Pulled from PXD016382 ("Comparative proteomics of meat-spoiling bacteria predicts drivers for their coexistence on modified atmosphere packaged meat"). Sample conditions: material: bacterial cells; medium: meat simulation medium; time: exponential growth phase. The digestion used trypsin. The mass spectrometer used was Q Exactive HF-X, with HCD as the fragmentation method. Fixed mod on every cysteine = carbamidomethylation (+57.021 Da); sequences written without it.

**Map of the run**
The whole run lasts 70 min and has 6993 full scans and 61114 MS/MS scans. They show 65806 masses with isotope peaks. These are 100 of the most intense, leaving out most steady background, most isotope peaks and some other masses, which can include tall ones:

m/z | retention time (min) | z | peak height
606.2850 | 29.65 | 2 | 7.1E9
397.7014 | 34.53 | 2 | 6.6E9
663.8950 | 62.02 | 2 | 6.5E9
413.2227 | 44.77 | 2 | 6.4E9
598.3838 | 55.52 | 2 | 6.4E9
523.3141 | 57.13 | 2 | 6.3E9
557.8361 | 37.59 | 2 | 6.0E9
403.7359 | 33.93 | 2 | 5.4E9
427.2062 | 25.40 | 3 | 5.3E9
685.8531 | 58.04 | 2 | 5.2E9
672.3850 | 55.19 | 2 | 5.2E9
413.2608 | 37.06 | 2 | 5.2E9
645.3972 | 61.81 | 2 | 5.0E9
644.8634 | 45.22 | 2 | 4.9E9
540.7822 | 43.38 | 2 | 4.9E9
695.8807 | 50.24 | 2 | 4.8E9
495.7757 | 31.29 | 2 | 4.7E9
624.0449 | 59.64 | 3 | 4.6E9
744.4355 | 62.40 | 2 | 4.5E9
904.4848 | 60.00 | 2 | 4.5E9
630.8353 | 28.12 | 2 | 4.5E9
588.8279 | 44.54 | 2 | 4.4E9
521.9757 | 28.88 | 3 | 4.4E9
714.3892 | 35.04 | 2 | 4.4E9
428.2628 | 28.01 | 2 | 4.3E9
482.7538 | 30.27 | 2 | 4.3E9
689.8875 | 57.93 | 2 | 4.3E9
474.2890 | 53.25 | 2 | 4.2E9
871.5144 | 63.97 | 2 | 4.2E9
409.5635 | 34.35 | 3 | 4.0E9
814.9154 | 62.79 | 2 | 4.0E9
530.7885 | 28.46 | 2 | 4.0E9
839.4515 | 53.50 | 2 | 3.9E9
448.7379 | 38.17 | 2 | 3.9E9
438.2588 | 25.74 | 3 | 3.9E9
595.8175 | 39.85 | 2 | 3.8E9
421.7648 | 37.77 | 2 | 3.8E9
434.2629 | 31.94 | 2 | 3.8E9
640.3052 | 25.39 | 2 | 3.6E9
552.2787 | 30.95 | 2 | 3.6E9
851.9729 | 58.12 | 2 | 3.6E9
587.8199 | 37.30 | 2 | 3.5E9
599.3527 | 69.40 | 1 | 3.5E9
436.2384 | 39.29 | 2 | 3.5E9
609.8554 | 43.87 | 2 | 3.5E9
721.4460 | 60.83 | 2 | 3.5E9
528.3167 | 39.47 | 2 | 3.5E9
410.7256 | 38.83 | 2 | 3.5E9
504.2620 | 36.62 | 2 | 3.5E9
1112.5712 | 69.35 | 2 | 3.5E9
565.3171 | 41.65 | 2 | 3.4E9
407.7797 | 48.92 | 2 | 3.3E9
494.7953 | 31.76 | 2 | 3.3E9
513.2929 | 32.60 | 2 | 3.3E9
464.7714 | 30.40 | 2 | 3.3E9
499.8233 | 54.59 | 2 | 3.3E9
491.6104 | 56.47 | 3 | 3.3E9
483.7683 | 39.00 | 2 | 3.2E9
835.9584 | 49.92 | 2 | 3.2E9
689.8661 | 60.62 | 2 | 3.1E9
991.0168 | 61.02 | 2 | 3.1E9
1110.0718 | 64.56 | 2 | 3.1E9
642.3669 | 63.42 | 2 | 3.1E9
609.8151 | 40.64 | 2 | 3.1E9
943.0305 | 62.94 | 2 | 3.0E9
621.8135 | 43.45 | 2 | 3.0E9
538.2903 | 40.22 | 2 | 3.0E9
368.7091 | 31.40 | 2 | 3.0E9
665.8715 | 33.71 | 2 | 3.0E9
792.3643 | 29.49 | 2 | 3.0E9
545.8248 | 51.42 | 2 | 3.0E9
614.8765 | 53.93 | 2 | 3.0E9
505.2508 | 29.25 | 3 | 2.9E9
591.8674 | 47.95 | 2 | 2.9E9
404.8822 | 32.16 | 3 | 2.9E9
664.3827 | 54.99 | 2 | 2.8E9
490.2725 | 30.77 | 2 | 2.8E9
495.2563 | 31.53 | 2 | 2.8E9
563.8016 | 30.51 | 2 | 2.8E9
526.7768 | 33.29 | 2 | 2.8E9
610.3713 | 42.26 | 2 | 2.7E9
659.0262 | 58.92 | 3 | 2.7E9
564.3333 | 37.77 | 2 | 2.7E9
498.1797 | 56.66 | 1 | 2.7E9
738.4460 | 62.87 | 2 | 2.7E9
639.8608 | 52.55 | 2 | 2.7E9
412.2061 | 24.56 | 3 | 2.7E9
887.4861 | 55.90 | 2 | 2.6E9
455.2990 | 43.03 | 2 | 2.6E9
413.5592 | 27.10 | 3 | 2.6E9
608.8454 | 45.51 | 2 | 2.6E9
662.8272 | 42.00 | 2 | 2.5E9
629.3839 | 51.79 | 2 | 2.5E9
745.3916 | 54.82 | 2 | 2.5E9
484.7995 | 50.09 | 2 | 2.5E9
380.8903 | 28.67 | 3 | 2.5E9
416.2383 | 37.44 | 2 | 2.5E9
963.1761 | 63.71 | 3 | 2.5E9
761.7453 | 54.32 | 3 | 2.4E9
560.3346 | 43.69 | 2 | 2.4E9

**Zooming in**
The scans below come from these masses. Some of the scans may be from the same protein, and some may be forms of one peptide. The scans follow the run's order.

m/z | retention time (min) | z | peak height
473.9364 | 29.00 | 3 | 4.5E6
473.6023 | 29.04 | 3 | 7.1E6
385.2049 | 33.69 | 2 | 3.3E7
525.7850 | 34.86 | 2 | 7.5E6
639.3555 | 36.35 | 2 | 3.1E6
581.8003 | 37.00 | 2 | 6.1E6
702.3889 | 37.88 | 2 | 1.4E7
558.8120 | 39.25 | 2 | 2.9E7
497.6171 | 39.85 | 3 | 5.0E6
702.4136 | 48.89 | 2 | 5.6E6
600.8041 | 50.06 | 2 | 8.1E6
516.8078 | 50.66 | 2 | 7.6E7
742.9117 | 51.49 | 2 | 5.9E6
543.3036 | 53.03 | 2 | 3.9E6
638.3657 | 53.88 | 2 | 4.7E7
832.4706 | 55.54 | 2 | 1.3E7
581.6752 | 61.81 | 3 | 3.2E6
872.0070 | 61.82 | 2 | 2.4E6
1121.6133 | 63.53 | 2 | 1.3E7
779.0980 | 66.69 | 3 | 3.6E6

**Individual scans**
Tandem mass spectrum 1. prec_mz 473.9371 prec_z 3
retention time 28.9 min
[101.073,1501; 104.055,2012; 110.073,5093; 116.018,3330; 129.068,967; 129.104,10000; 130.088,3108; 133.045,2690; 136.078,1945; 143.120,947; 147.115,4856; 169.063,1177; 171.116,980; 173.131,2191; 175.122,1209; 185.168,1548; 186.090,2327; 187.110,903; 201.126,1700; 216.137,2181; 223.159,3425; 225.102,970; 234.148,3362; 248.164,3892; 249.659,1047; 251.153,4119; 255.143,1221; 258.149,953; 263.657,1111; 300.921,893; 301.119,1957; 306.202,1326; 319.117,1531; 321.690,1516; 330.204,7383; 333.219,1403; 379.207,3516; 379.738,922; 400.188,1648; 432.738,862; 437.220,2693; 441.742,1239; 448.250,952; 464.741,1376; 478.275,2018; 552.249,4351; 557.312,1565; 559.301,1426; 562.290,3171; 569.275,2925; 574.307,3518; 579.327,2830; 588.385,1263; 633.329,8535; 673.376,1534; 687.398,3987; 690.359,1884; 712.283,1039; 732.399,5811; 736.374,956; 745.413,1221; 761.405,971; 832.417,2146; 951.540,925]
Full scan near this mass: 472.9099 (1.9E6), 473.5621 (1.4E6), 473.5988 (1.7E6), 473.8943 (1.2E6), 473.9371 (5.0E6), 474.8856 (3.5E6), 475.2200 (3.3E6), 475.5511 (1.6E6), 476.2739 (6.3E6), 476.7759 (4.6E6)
Putative peptide: KKADMIVANDVSK selected as M+1
Conf.: very strong, 99%
Alternatives: none close
Peak identities: {"104.055": "Imm-M", "129.104": "b2(2+)", "130.088": "y1-NH3", "147.115": "y1", "216.137": "y2-H2O", "234.148": "y2", "301.119": "int. AND", "333.219": "y3", "400.188": "int. VAND", "448.250": "y4", "562.290": "y5", "574.307": "b5", "633.329": "y6", "687.398": "b6", "732.399": "y7"}

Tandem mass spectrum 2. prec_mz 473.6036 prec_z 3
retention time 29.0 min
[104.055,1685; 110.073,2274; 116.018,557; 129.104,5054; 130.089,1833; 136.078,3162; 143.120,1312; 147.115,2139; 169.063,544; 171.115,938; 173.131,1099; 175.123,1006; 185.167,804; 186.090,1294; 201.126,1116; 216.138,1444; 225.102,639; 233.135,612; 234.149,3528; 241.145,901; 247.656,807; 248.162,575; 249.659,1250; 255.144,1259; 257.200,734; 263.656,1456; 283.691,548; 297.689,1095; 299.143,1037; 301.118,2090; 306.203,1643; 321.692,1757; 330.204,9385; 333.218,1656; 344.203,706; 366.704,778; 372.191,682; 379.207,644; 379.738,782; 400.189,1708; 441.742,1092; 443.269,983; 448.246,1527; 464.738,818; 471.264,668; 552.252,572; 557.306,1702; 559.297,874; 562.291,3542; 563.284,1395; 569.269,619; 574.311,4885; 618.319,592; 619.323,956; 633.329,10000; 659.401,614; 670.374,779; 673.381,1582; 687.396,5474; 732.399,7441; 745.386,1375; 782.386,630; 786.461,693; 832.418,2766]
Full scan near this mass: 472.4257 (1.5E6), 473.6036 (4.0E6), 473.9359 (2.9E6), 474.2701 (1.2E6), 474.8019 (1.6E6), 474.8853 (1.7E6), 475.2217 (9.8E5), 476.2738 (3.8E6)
Putative peptide: KKADMIVANDVSK
Conf.: strong, 90%
Alternatives: none close
Peak identities: {"104.055": "Imm-M", "129.104": "b2(2+)", "130.089": "y1-NH3", "143.120": "int. VA-CO", "147.115": "y1", "171.115": "int. VA", "186.090": "int. AN", "216.138": "y2-H2O", "234.149": "y2", "257.200": "b2", "301.118": "int. AND", "333.218": "y3", "344.203": "b6(2+)", "366.704": "y7(2+)", "400.189": "int. VAND", "443.269": "b4", "448.246": "y4", "562.291": "y5", "574.311": "b5", "633.329": "y6", "659.401": "a6", "670.374": "b6-NH3", "687.396": "b6", "732.399": "y7", "786.461": "b7"}

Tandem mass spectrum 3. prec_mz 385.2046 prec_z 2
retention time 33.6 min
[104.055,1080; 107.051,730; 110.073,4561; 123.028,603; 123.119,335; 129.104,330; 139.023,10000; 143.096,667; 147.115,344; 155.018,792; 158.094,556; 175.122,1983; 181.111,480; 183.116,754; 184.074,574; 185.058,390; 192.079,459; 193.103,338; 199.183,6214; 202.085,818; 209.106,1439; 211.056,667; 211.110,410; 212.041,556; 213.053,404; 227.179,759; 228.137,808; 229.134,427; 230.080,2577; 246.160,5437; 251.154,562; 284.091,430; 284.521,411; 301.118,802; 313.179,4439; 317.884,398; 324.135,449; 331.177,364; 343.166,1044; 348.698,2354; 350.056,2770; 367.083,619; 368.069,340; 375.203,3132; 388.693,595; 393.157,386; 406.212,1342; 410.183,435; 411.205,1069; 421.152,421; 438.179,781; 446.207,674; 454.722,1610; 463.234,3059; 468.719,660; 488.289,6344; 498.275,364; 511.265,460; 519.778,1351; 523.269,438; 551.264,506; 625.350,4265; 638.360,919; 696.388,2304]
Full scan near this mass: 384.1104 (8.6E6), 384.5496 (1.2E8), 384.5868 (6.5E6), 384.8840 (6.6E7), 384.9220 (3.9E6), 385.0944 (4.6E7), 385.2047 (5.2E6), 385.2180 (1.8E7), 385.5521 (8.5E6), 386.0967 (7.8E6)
Putative peptide: MGYSLAK
Conf.: strong, 85%
Alternatives: none close
Peak identities: {"104.055": "Imm-M", "147.115": "y1", "324.135": "a3", "421.152": "b4-H2O", "638.360": "y6"}

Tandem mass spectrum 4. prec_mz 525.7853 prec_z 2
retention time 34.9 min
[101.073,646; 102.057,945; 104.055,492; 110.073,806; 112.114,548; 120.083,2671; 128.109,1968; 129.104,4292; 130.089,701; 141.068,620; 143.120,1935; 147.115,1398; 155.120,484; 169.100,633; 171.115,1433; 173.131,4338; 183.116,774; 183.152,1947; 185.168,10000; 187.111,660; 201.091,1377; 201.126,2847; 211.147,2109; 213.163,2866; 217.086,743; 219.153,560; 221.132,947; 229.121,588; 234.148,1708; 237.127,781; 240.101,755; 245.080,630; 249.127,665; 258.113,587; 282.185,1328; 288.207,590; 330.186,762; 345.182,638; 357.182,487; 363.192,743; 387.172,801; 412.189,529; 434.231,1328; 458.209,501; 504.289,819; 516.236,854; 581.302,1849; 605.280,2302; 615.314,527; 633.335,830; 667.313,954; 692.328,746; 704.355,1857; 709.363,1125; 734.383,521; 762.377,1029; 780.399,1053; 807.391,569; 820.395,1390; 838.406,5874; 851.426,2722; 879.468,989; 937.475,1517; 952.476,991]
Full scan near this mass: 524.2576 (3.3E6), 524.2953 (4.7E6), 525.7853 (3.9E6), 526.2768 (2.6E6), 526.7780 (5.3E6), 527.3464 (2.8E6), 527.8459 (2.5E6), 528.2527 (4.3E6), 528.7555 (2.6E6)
Putative peptide: LVEQFAESK
Conf.: very strong, 99%
Alternatives: none close
Peak identities: {"101.073": "Imm-Q", "102.057": "Imm-E", "120.083": "Imm-F", "129.104": "y1-H2O", "130.089": "y1-NH3", "147.115": "y1", "185.168": "a2", "213.163": "b2", "234.148": "y2", "345.182": "y3-H2O", "357.182": "int. VEQ", "363.192": "y3", "434.231": "y4", "581.302": "y5", "709.363": "y6", "820.395": "y7-H2O", "838.406": "y7", "937.475": "y8"}

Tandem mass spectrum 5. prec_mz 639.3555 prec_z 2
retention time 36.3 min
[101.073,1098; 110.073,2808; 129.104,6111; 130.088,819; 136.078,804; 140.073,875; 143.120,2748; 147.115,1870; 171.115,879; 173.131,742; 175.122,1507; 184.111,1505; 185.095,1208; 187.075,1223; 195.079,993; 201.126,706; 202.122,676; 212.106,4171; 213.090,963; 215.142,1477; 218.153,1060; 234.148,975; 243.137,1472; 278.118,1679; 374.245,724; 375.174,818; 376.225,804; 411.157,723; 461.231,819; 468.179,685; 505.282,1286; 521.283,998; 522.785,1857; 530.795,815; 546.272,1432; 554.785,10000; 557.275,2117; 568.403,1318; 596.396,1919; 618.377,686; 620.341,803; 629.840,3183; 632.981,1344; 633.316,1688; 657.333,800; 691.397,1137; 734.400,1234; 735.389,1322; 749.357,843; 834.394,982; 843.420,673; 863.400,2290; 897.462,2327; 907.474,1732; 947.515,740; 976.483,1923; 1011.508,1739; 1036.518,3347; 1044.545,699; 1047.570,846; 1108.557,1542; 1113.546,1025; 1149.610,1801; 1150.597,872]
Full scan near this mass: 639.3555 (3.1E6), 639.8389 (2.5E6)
Putative peptide: KLETDQFIQR
Conf.: strong, 90%
Alternatives: none close
Peak identities: {"101.073": "Imm-Q", "175.122": "y1", "691.397": "y5", "907.474": "y7", "1036.518": "y8", "1149.610": "y9"}

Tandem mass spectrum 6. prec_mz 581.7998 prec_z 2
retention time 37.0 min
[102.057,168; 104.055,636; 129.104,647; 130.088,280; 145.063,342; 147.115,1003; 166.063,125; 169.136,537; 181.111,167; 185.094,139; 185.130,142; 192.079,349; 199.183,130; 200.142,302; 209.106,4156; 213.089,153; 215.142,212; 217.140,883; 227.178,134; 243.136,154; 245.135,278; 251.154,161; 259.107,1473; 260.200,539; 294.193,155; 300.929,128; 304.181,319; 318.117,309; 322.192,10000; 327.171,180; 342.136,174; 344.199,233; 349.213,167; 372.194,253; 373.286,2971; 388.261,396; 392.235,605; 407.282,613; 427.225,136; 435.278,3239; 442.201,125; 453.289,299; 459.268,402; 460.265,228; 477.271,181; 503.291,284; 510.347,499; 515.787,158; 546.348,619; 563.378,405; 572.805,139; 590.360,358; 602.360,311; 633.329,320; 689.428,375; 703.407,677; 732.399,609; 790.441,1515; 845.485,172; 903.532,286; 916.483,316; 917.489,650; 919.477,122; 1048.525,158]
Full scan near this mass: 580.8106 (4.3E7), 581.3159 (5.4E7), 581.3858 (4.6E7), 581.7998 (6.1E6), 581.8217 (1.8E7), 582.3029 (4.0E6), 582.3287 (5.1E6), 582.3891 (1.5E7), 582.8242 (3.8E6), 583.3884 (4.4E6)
Relative to scan 2, this peptide measures about 256.20 Da lighter. The peaks in common include that scan's y1, y6 and y7.
Putative peptide: ADMIVANDVSK
Conf.: strong, 90%
Alternatives: none close
Peak identities: {"104.055": "Imm-M", "129.104": "y1-H2O", "130.088": "y1-NH3", "147.115": "y1", "318.117": "b3", "633.329": "y6", "732.399": "y7", "845.485": "y8"}
Likely interfering peptide: ETEIVIQTTK/2 at m/z 581.33, with y3 349.213, y4 477.271, y5 590.360, y6 689.428

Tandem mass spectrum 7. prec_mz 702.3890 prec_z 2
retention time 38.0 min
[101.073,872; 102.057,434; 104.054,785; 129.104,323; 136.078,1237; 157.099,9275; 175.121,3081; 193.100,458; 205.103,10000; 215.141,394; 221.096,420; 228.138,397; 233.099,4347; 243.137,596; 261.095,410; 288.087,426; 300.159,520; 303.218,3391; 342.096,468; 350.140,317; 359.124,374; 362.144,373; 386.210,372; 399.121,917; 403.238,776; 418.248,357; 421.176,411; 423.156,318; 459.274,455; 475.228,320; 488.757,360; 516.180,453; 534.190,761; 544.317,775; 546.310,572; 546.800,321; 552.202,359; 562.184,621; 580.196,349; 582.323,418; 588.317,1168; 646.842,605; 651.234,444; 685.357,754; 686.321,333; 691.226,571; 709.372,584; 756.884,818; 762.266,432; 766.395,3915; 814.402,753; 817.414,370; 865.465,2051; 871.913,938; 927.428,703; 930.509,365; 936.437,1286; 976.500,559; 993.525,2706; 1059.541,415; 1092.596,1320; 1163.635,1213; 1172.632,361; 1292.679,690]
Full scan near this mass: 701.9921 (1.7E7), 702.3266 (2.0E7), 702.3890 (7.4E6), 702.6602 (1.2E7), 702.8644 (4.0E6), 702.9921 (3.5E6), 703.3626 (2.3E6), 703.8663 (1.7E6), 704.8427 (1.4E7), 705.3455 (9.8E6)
Putative peptide: unknown

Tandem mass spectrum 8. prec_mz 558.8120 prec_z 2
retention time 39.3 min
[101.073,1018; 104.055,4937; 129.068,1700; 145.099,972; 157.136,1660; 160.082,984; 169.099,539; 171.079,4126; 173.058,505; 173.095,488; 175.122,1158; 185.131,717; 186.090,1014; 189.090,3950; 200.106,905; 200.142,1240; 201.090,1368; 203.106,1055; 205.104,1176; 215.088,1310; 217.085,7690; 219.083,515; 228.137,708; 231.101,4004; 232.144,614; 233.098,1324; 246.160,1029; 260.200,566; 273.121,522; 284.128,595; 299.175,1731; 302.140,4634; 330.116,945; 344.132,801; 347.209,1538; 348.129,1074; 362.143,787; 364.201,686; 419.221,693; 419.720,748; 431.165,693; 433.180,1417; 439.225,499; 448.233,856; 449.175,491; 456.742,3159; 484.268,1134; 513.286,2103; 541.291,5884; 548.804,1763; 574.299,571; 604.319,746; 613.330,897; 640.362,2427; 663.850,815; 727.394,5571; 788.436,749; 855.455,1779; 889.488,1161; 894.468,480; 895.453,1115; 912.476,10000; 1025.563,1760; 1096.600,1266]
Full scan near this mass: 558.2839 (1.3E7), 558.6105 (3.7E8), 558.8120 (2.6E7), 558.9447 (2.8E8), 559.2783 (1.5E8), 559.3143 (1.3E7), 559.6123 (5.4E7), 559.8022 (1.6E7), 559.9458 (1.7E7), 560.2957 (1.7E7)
Putative peptide: NLTTLQVDGR
Conf.: strong, 90%
Alternatives: none close
Peak identities: {"101.073": "Imm-Q", "175.122": "y1", "200.142": "a2", "228.137": "b2", "232.144": "y2", "574.299": "y5", "788.436": "y7", "889.488": "y8"}
Likely interfering peptide: TDMTEAIGQSVGHTAR/3 at m/z 558.61, with b2 217.085, y2 246.160, y3 347.209, b3 348.129, b4 449.175, y4 484.268, y5 541.291, y6 640.362, y7 727.394, y8 855.455, y9 912.476, y10 1025.563, y11 1096.600

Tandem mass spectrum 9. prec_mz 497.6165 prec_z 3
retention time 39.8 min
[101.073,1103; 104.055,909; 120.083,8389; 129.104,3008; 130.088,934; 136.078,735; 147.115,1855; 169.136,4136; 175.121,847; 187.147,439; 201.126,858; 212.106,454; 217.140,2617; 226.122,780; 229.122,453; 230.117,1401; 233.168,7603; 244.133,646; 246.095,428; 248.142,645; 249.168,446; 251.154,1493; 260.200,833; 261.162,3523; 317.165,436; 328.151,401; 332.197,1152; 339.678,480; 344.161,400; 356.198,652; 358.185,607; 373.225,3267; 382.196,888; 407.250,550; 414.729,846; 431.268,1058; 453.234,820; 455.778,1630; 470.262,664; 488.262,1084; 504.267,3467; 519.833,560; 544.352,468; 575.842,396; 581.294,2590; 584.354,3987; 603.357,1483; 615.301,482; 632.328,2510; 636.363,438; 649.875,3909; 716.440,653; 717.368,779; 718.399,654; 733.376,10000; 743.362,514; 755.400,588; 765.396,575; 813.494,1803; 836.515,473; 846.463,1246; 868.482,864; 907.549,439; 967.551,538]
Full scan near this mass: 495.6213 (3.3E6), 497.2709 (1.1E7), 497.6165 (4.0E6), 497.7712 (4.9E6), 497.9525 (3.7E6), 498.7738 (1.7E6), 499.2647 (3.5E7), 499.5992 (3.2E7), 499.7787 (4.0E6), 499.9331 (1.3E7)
Putative peptide: LHMAQPPLSQQLK
Conf.: very strong, 99%
Alternatives: none close
Peak identities: {"101.073": "Imm-Q", "104.055": "Imm-M", "129.104": "y1-H2O", "130.088": "y1-NH3", "147.115": "y1", "251.154": "b2", "260.200": "y2", "339.678": "b6(2+)", "382.196": "b3", "407.250": "y7(2+)", "453.234": "b4", "455.778": "y8(2+)", "488.262": "b9(2+)", "581.294": "b5", "603.357": "y5", "716.440": "y6", "813.494": "y7"}
Likely interfering peptide: FLTQMPTR/2 at m/z 497.27, with y1 175.121, b2 261.162, y3 373.225, y4 504.267, y5 632.328, y6 733.376, y7 846.463

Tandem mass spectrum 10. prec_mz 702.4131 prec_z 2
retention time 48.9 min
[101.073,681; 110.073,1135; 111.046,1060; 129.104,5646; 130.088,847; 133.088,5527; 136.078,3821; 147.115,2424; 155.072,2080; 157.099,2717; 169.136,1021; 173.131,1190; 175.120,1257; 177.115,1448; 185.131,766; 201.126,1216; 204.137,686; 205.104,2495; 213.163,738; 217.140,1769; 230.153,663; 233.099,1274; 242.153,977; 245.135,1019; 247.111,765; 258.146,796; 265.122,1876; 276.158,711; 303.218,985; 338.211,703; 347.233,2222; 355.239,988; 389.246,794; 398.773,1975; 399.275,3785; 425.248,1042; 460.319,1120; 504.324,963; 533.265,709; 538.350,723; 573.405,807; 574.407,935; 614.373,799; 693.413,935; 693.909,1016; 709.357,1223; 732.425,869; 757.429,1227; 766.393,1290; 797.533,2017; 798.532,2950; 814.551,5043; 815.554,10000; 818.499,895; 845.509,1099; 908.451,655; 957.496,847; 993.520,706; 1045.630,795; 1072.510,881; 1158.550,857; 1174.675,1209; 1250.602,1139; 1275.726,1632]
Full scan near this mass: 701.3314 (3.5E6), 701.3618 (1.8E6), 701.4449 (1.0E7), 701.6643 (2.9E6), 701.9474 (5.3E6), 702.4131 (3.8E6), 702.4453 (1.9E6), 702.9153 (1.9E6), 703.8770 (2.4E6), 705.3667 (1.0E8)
Putative peptide: KTESLLTLELEK
Conf.: strong, 90%
Alternatives: none close
Peak identities: {"129.104": "y1-H2O", "130.088": "y1-NH3", "147.115": "y1", "230.153": "b2", "258.146": "y2-H2O", "276.158": "y2", "389.246": "y3", "693.413": "parent-H2O(2+)", "693.909": "parent-H2O(2+) iso1", "732.425": "y6", "845.509": "y7", "1045.630": "y9", "1174.675": "y10", "1275.726": "y11"}

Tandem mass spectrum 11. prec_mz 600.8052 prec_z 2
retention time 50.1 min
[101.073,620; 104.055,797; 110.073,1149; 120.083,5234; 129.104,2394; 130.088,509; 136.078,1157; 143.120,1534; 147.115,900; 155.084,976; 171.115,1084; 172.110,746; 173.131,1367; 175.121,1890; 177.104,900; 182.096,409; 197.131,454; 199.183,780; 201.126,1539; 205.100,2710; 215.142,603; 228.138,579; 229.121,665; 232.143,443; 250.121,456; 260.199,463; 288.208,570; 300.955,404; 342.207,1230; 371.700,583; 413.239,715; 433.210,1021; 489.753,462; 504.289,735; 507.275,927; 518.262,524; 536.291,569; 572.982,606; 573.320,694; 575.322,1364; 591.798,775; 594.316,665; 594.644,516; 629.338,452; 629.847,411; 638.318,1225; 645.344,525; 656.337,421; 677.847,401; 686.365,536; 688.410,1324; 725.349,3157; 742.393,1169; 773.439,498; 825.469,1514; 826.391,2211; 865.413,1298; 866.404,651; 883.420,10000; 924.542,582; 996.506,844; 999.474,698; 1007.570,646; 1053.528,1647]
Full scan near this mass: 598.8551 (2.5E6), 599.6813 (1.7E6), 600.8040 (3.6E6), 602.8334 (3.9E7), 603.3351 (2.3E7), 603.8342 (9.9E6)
Putative peptide: FGIGTSMNFAR
Conf.: very strong, 99%
Alternatives: none close
Peak identities: {"104.055": "Imm-M", "120.083": "Imm-F", "143.120": "int. GI-CO", "171.115": "int. GI", "175.121": "y1", "177.104": "a2", "205.100": "b2", "228.138": "int. GIG", "433.210": "y8-H2O(2+)", "489.753": "y9-H2O(2+)", "507.275": "y4", "518.262": "y10-H2O(2+)", "591.798": "parent-H2O(2+)", "638.318": "y5", "725.349": "y6", "826.391": "y7", "865.413": "y8-H2O", "883.420": "y8", "996.506": "y9", "1053.528": "y10"}

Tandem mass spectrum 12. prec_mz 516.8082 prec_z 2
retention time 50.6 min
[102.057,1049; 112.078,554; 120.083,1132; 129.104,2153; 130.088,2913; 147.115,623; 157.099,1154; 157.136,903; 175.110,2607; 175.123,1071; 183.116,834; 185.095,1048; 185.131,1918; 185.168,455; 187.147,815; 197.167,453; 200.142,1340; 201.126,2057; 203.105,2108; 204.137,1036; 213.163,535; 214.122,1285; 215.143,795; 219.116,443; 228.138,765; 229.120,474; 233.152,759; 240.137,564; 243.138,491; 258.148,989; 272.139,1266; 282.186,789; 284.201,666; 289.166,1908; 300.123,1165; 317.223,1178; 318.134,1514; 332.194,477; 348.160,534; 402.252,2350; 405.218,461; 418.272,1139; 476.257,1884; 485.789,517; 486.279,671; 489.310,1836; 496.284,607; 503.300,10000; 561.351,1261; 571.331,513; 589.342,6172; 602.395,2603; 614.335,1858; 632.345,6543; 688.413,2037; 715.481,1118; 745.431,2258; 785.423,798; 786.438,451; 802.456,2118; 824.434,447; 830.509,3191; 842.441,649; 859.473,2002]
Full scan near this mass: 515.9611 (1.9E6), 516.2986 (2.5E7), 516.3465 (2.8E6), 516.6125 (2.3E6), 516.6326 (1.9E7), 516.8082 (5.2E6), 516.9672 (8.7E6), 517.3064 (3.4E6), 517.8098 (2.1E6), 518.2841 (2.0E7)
Putative peptide: TTDILATLGK
Conf.: very strong, 99%
Alternatives: none close
Peak identities: {"129.104": "y1-H2O", "130.088": "y1-NH3", "147.115": "y1", "175.110": "a2", "185.095": "b2-H2O", "203.105": "b2", "204.137": "y2", "300.123": "b3-H2O", "317.223": "y3", "318.134": "b3", "418.272": "y4", "489.310": "y5", "602.395": "y6", "715.481": "y7", "830.509": "y8"}

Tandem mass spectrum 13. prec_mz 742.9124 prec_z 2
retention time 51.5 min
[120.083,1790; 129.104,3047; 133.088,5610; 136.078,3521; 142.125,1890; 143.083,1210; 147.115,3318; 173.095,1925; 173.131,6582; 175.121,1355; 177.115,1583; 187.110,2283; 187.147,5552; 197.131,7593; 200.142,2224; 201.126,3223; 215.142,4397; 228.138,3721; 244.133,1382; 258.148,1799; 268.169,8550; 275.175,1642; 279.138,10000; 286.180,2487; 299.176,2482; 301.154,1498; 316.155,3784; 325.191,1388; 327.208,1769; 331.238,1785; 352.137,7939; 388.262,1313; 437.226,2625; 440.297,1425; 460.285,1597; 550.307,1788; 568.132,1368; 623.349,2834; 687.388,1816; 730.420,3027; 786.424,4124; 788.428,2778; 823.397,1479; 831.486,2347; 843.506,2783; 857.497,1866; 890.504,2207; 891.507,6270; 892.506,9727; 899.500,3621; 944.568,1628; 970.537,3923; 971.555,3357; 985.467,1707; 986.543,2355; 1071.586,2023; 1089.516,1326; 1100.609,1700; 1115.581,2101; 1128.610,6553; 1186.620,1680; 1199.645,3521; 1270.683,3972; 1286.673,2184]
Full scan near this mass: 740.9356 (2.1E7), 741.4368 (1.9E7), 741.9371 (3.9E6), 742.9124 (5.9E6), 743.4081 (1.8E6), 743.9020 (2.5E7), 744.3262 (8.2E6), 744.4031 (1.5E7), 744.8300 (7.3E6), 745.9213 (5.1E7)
Putative peptide: LTAAGTALYYEALK
Conf.: very strong, 99%
Alternatives: none close
Peak identities: {"129.104": "y1-H2O", "136.078": "Imm-Y", "147.115": "y1", "187.147": "a2", "197.131": "b2-H2O", "215.142": "b2", "244.133": "int. TAA", "268.169": "b3-H2O", "286.180": "b3", "301.154": "int. TAAG", "331.238": "y3", "460.285": "y4", "623.349": "y5", "899.500": "y7", "970.537": "y8", "1071.586": "y9", "1128.610": "y10", "1199.645": "y11", "1270.683": "y12"}
Likely interfering peptide: LNAAEEAVQEAAIR/2 at m/z 742.90, with y1 175.121, b2 228.138, b3 299.176, y6 687.388, y8 857.497, y9 986.543, y10 1115.581, y11 1186.620

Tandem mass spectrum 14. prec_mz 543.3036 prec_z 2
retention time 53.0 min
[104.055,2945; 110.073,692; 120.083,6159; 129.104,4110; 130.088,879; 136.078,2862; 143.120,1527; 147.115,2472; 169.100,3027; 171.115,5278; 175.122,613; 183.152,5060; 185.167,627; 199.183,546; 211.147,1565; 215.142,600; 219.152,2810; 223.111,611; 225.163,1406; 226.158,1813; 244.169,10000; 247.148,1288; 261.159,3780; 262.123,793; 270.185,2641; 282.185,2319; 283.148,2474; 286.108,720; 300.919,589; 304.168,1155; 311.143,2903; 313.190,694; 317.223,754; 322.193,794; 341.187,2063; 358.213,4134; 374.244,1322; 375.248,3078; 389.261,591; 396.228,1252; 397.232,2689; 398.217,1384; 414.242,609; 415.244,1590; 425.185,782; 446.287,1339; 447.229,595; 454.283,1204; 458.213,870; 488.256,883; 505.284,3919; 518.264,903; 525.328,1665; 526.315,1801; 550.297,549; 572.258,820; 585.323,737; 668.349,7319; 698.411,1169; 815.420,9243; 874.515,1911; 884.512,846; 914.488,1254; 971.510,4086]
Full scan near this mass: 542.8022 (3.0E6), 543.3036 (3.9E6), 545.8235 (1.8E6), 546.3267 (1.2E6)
Putative peptide: LGVFYFNPK selected as M+1
Conf.: very strong, 99%
Alternatives: none close
Peak identities: {"120.083": "Imm-F", "129.104": "y1-H2O", "130.088": "y1-NH3", "136.078": "Imm-Y", "143.120": "a2", "147.115": "y1", "171.115": "b2", "219.152": "int. VF-CO", "226.158": "y2-H2O", "244.169": "y2", "247.148": "int. VF", "262.123": "int. FN", "270.185": "b3", "283.148": "int. FY-CO", "304.168": "int. GVF", "311.143": "int. FY", "341.187": "y3-NH3", "358.213": "y3", "425.185": "int. YFN", "458.213": "int. FYF", "488.256": "y4-NH3", "505.284": "y4", "572.258": "int. FYFN", "668.349": "y5", "815.420": "y6", "914.488": "y7", "971.510": "y8"}

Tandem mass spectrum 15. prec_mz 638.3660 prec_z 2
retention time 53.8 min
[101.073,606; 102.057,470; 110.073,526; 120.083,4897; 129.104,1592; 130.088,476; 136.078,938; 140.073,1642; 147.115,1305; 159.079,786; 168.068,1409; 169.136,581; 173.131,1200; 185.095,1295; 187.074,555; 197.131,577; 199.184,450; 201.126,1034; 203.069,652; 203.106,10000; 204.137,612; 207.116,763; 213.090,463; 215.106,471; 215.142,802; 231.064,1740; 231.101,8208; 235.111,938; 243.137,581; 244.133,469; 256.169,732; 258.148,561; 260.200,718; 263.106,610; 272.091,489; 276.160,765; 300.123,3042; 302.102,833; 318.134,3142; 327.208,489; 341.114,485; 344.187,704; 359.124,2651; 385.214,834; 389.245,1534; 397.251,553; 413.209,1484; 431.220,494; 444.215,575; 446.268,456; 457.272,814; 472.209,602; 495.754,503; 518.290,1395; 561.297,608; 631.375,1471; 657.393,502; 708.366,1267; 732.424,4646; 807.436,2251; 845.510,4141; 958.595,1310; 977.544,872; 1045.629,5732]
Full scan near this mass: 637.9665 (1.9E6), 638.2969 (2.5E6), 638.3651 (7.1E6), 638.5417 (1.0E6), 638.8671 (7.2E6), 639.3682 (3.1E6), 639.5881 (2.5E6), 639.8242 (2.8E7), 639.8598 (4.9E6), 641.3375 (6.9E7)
Relative to scan 10, this peptide measures about 128.09 Da lighter. Recurring here: that scan's y1, y2, y3, y6, y7 and y9.
Putative peptide: TESLLTLELEK
Conf.: very strong, 99%
Alternatives: none close
Peak identities: {"102.057": "Imm-E", "129.104": "y1-H2O", "130.088": "y1-NH3", "147.115": "y1", "173.131": "int. SL-CO", "197.131": "int. LT-H2O", "201.126": "int. SL", "203.106": "a2", "213.090": "b2-H2O", "215.142": "int. LT", "231.101": "b2", "243.137": "int. LE", "258.148": "y2-H2O", "276.160": "y2", "300.123": "b3-H2O", "318.134": "b3", "344.187": "int. TLE", "389.245": "y3", "413.209": "b4-H2O", "431.220": "b4", "457.272": "int. LTLE", "518.290": "y4", "631.375": "y5", "732.424": "y6", "845.510": "y7", "958.595": "y8", "1045.629": "y9"}

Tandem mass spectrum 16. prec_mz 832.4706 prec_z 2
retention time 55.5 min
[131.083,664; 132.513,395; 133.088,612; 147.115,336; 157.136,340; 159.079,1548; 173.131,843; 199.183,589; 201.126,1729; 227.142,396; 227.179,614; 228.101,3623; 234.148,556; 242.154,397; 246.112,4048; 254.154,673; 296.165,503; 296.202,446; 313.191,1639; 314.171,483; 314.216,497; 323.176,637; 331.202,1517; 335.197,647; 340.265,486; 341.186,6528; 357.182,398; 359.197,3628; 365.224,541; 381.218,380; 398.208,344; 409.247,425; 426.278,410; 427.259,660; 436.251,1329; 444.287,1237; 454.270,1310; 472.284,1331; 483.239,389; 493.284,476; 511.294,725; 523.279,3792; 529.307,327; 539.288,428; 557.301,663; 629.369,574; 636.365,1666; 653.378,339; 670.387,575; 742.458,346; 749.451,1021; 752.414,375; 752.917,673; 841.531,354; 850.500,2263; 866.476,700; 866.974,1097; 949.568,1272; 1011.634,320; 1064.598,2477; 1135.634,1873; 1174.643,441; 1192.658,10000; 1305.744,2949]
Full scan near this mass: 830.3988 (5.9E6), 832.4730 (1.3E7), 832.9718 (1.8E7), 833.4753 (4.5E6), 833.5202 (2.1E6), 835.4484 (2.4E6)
Putative peptide: SASLLGADVTLISTTSK
Conf.: very strong, 99%
Alternatives: none close
Peak identities: {"131.083": "a2", "147.115": "y1", "159.079": "b2", "173.131": "int. SL-CO", "199.183": "int. LL-CO", "201.126": "int. SL", "227.179": "int. LL", "228.101": "b3-H2O", "234.148": "y2", "242.154": "int. LGA", "246.112": "b3", "331.202": "a4", "335.197": "y3", "341.186": "b4-H2O", "357.182": "int. LGAD", "359.197": "b4", "444.287": "a5", "454.270": "b5-H2O", "472.284": "b5", "511.294": "b6-H2O", "523.279": "y5", "529.307": "b6", "636.365": "y6", "653.378": "y13(2+)", "749.451": "y7", "850.500": "y8", "949.568": "y9", "1064.598": "y10", "1135.634": "y11", "1174.643": "y12-H2O", "1192.658": "y12", "1305.744": "y13"}

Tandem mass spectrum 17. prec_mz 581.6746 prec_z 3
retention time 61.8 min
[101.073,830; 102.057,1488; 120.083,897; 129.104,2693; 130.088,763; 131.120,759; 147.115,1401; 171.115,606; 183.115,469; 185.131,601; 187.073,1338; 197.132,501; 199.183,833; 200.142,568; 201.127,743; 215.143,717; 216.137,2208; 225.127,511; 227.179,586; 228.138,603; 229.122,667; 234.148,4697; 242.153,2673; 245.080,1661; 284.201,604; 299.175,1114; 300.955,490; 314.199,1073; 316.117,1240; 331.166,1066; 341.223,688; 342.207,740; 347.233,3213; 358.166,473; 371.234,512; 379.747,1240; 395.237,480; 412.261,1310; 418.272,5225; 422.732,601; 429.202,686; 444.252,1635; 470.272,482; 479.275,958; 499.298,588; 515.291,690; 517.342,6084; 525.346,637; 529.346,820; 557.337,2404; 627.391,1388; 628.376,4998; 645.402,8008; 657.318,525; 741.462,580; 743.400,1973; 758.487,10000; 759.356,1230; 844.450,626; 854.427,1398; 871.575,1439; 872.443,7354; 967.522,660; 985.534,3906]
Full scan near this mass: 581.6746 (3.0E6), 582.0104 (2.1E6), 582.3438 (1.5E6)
Putative peptide: SKDLIADEILQVALSK
Conf.: very strong, 99%
Alternatives: none close
Peak identities: {"101.073": "Imm-Q", "102.057": "Imm-E", "129.104": "y1-H2O", "130.088": "y1-NH3", "147.115": "y1", "171.115": "int. VA", "185.131": "int. IA", "187.073": "int. AD", "199.183": "int. LI-CO", "200.142": "int. QV-CO", "201.127": "y4-NH3(2+)", "216.137": "b2", "227.179": "int. LI", "228.138": "int. QV", "229.122": "int. DL", "234.148": "y2", "242.153": "int. LQ", "245.080": "int. DE", "284.201": "int. VAL", "299.175": "int. QVA", "314.199": "y6-H2O(2+)", "316.117": "int. ADE", "331.166": "b3", "341.223": "int. LQV", "342.207": "int. DLI", "347.233": "y3", "358.166": "int. DEI", "371.234": "y7-NH3(2+)", "379.747": "y7(2+)", "412.261": "int. LQVA", "418.272": "y4", "429.202": "int. IADE", "444.252": "b4", "517.342": "y5", "529.346": "a5", "557.337": "b5", "627.391": "y6-H2O", "628.376": "b6", "645.402": "y6", "741.462": "y7-NH3", "743.400": "b7", "758.487": "y7", "844.450": "a8", "871.575": "y8", "872.443": "b8", "967.522": "b9-H2O", "985.534": "b9"}

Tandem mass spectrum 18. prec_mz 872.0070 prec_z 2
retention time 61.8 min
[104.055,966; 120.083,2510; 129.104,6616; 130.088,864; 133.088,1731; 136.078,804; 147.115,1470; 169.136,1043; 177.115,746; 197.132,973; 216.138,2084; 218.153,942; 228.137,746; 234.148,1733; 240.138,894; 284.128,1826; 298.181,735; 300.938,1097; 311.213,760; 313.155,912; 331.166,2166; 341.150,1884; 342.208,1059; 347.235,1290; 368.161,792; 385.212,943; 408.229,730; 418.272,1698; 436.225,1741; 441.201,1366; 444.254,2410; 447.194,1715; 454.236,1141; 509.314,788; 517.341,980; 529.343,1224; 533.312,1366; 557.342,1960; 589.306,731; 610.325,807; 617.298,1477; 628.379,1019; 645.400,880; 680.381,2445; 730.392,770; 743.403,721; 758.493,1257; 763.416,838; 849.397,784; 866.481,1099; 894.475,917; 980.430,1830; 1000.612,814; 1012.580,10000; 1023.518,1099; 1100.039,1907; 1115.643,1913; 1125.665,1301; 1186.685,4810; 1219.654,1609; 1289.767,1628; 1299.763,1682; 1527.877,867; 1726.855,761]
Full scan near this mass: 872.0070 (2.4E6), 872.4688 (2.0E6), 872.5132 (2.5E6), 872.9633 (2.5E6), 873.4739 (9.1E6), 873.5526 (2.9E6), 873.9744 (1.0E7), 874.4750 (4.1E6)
Same neutral mass as scan 17, in a different charge state and at about the same time. Shared peaks include that scan's b7, y1, y2, y3, y4, y5, y6 and y7.
Putative peptide: SKDLIADEILQVALSK
Conf.: strong, 90%
Alternatives: none close
Peak identities: {"129.104": "y1-H2O", "130.088": "y1-NH3", "147.115": "y1", "216.138": "b2", "234.148": "y2", "313.155": "b3-H2O", "331.166": "b3", "342.208": "int. DLI", "347.235": "y3", "418.272": "y4", "444.254": "b4", "517.341": "y5", "529.343": "a5", "557.342": "b5", "628.379": "b6", "645.400": "y6", "743.403": "b7", "758.493": "y7", "1000.612": "y9", "1115.643": "y10", "1186.685": "y11", "1299.763": "y12", "1527.877": "y14"}

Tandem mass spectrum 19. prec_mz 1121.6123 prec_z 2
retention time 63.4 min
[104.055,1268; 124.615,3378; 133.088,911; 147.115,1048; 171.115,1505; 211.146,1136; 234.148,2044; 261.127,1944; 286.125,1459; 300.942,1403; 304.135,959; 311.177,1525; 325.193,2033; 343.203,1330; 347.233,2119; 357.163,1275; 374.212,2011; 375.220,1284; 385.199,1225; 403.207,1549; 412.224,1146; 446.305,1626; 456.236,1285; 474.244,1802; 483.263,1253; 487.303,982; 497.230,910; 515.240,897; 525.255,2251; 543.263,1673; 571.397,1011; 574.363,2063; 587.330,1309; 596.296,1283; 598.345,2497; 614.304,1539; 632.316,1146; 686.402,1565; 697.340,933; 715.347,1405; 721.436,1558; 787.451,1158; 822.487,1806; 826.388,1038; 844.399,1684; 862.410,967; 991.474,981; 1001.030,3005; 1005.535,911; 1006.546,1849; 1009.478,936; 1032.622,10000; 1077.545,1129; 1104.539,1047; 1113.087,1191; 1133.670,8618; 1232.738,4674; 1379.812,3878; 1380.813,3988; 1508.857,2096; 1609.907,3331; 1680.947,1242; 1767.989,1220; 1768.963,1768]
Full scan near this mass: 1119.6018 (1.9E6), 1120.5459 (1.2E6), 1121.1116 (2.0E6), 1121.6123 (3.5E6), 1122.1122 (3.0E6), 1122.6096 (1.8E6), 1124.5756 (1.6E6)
Putative peptide: VAMTASATEFVTPLTFQVLSK selected as M+1
Conf.: very strong, 99%
Alternatives: none close
Peak identities: {"104.055": "Imm-M", "147.115": "y1", "171.115": "b2", "211.146": "int. PL", "234.148": "y2", "286.125": "int. AMT-H2O", "304.135": "int. AMT", "347.233": "y3", "385.199": "b4-H2O", "403.207": "b4", "446.305": "y4", "456.236": "b5-H2O", "474.244": "b5", "543.263": "b6-H2O", "574.363": "y5", "587.330": "int. PLTFQ", "614.304": "b7-H2O", "632.316": "b7", "686.402": "int. PLTFQV", "715.347": "b8-H2O", "721.436": "y6", "822.487": "y7", "844.399": "b9-H2O", "862.410": "b9", "991.474": "b10-H2O", "1009.478": "b10", "1032.622": "y9", "1133.670": "y10", "1232.738": "y11", "1379.812": "y12", "1380.813": "y12 iso1", "1508.857": "y13", "1609.907": "y14", "1680.947": "y15", "1767.989": "y16"}

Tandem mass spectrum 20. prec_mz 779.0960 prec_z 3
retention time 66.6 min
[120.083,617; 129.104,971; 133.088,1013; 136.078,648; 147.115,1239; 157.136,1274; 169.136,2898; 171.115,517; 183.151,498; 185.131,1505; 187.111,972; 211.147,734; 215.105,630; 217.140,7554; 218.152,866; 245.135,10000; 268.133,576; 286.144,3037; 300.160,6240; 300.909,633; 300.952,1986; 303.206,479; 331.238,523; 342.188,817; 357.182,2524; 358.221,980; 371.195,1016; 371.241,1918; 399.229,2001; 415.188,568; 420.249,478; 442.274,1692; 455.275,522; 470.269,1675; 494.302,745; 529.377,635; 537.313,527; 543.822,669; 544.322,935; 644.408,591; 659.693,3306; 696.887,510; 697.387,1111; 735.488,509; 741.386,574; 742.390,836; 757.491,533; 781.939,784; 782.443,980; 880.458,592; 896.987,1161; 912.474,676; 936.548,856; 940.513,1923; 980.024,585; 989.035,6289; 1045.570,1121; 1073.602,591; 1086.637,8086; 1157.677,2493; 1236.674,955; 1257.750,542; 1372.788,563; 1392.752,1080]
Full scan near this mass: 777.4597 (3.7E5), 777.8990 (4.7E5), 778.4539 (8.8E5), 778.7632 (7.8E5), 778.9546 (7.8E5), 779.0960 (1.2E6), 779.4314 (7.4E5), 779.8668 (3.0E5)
Putative peptide: LMLPSTEGLGVYHSIIEYLAK selected as M+1
Conf.: very strong, 99%
Alternatives: none close
Peak identities: {"129.104": "y1-H2O", "136.078": "Imm-Y", "147.115": "y1", "217.140": "a2", "218.152": "y2", "245.135": "b2", "268.133": "int. PST-H2O", "286.144": "int. PST", "300.160": "int. EGL", "331.238": "y3", "342.188": "int. MLP", "357.182": "int. EGLG", "358.221": "b3", "399.229": "int. LPST", "415.188": "int. PSTE", "455.275": "b4", "494.302": "y4", "537.313": "y9(2+)", "659.693": "y18(3+)", "696.887": "y12(2+)", "697.387": "y19(3+)", "781.939": "y14(2+)", "782.443": "y14(2+) iso1", "896.987": "y16(2+)", "936.548": "y8", "940.513": "y17(2+)", "980.024": "y18-H2O(2+)", "989.035": "y18(2+)", "1045.570": "y19(2+)", "1073.602": "y9", "1236.674": "y10", "1392.752": "y12"}

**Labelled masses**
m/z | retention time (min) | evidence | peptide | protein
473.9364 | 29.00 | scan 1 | KKADMIVANDVSK selected as M+1 | coaBC
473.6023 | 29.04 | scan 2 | KKADMIVANDVSK | coaBC
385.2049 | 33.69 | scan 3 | MGYSLAK | coaBC
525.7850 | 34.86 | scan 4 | LVEQFAESK | LysR family transcriptional regulator (A0A2R8A3F6)
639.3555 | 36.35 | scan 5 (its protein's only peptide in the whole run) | KLETDQFIQR | MarR family transcriptional regulator (A0A2R8A2M2) (rests on one peptide)
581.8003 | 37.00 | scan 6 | ADMIVANDVSK | coaBC
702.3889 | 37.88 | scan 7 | unlabelled | -
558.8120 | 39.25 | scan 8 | NLTTLQVDGR | coaBC
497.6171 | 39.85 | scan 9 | LHMAQPPLSQQLK | LysR family transcriptional regulator (A0A2R8A3F6)
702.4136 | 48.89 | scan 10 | KTESLLTLELEK | coaBC
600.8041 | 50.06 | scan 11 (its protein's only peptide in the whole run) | FGIGTSMNFAR | DUF1648 domain-containing protein (A0A7Z8G4Q1) (rests on one peptide)
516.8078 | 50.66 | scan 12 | TTDILATLGK | coaBC
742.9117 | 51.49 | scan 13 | LTAAGTALYYEALK | LysR family transcriptional regulator (A0A2R8A3F6)
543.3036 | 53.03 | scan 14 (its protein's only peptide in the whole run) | LGVFYFNPK selected as M+1 | DUF1648 domain-containing protein (A0A7Z8G4Q1) (rests on one peptide)
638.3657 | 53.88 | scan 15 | TESLLTLELEK | coaBC
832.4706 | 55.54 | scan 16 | SASLLGADVTLISTTSK | coaBC
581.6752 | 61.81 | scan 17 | SKDLIADEILQVALSK | coaBC
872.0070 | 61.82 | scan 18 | SKDLIADEILQVALSK | coaBC
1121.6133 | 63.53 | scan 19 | VAMTASATEFVTPLTFQVLSK selected as M+1 | coaBC
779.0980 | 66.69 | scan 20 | LMLPSTEGLGVYHSIIEYLAK selected as M+1 | LysR family transcriptional regulator (A0A2R8A3F6)

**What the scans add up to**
- Scans 1, 2, 3, 6, 8, 10, 12, 15, 16, 17, 18 and 19: 10 peptides of Coenzyme A biosynthesis bifunctional protein CoaBC (coaBC, A0A2R8A0N9). These scans cover residues 36-56, 136-145, 218-241, 294-315, 343-355 and 383-398 of its 401 residues.
- Scans 4, 9, 13 and 20: 4 peptides of LysR family transcriptional regulator (CKN69_09200, A0A2R8A3F6). These scans cover residues 25-37, 57-79 and 189-209 of its 290 residues.
- Scans 11 and 14: 2 peptides of DUF1648 domain-containing protein (CKN69_07590, A0A7Z8G4Q1). These scans cover residues 326-334 and 344-354 of its 376 residues.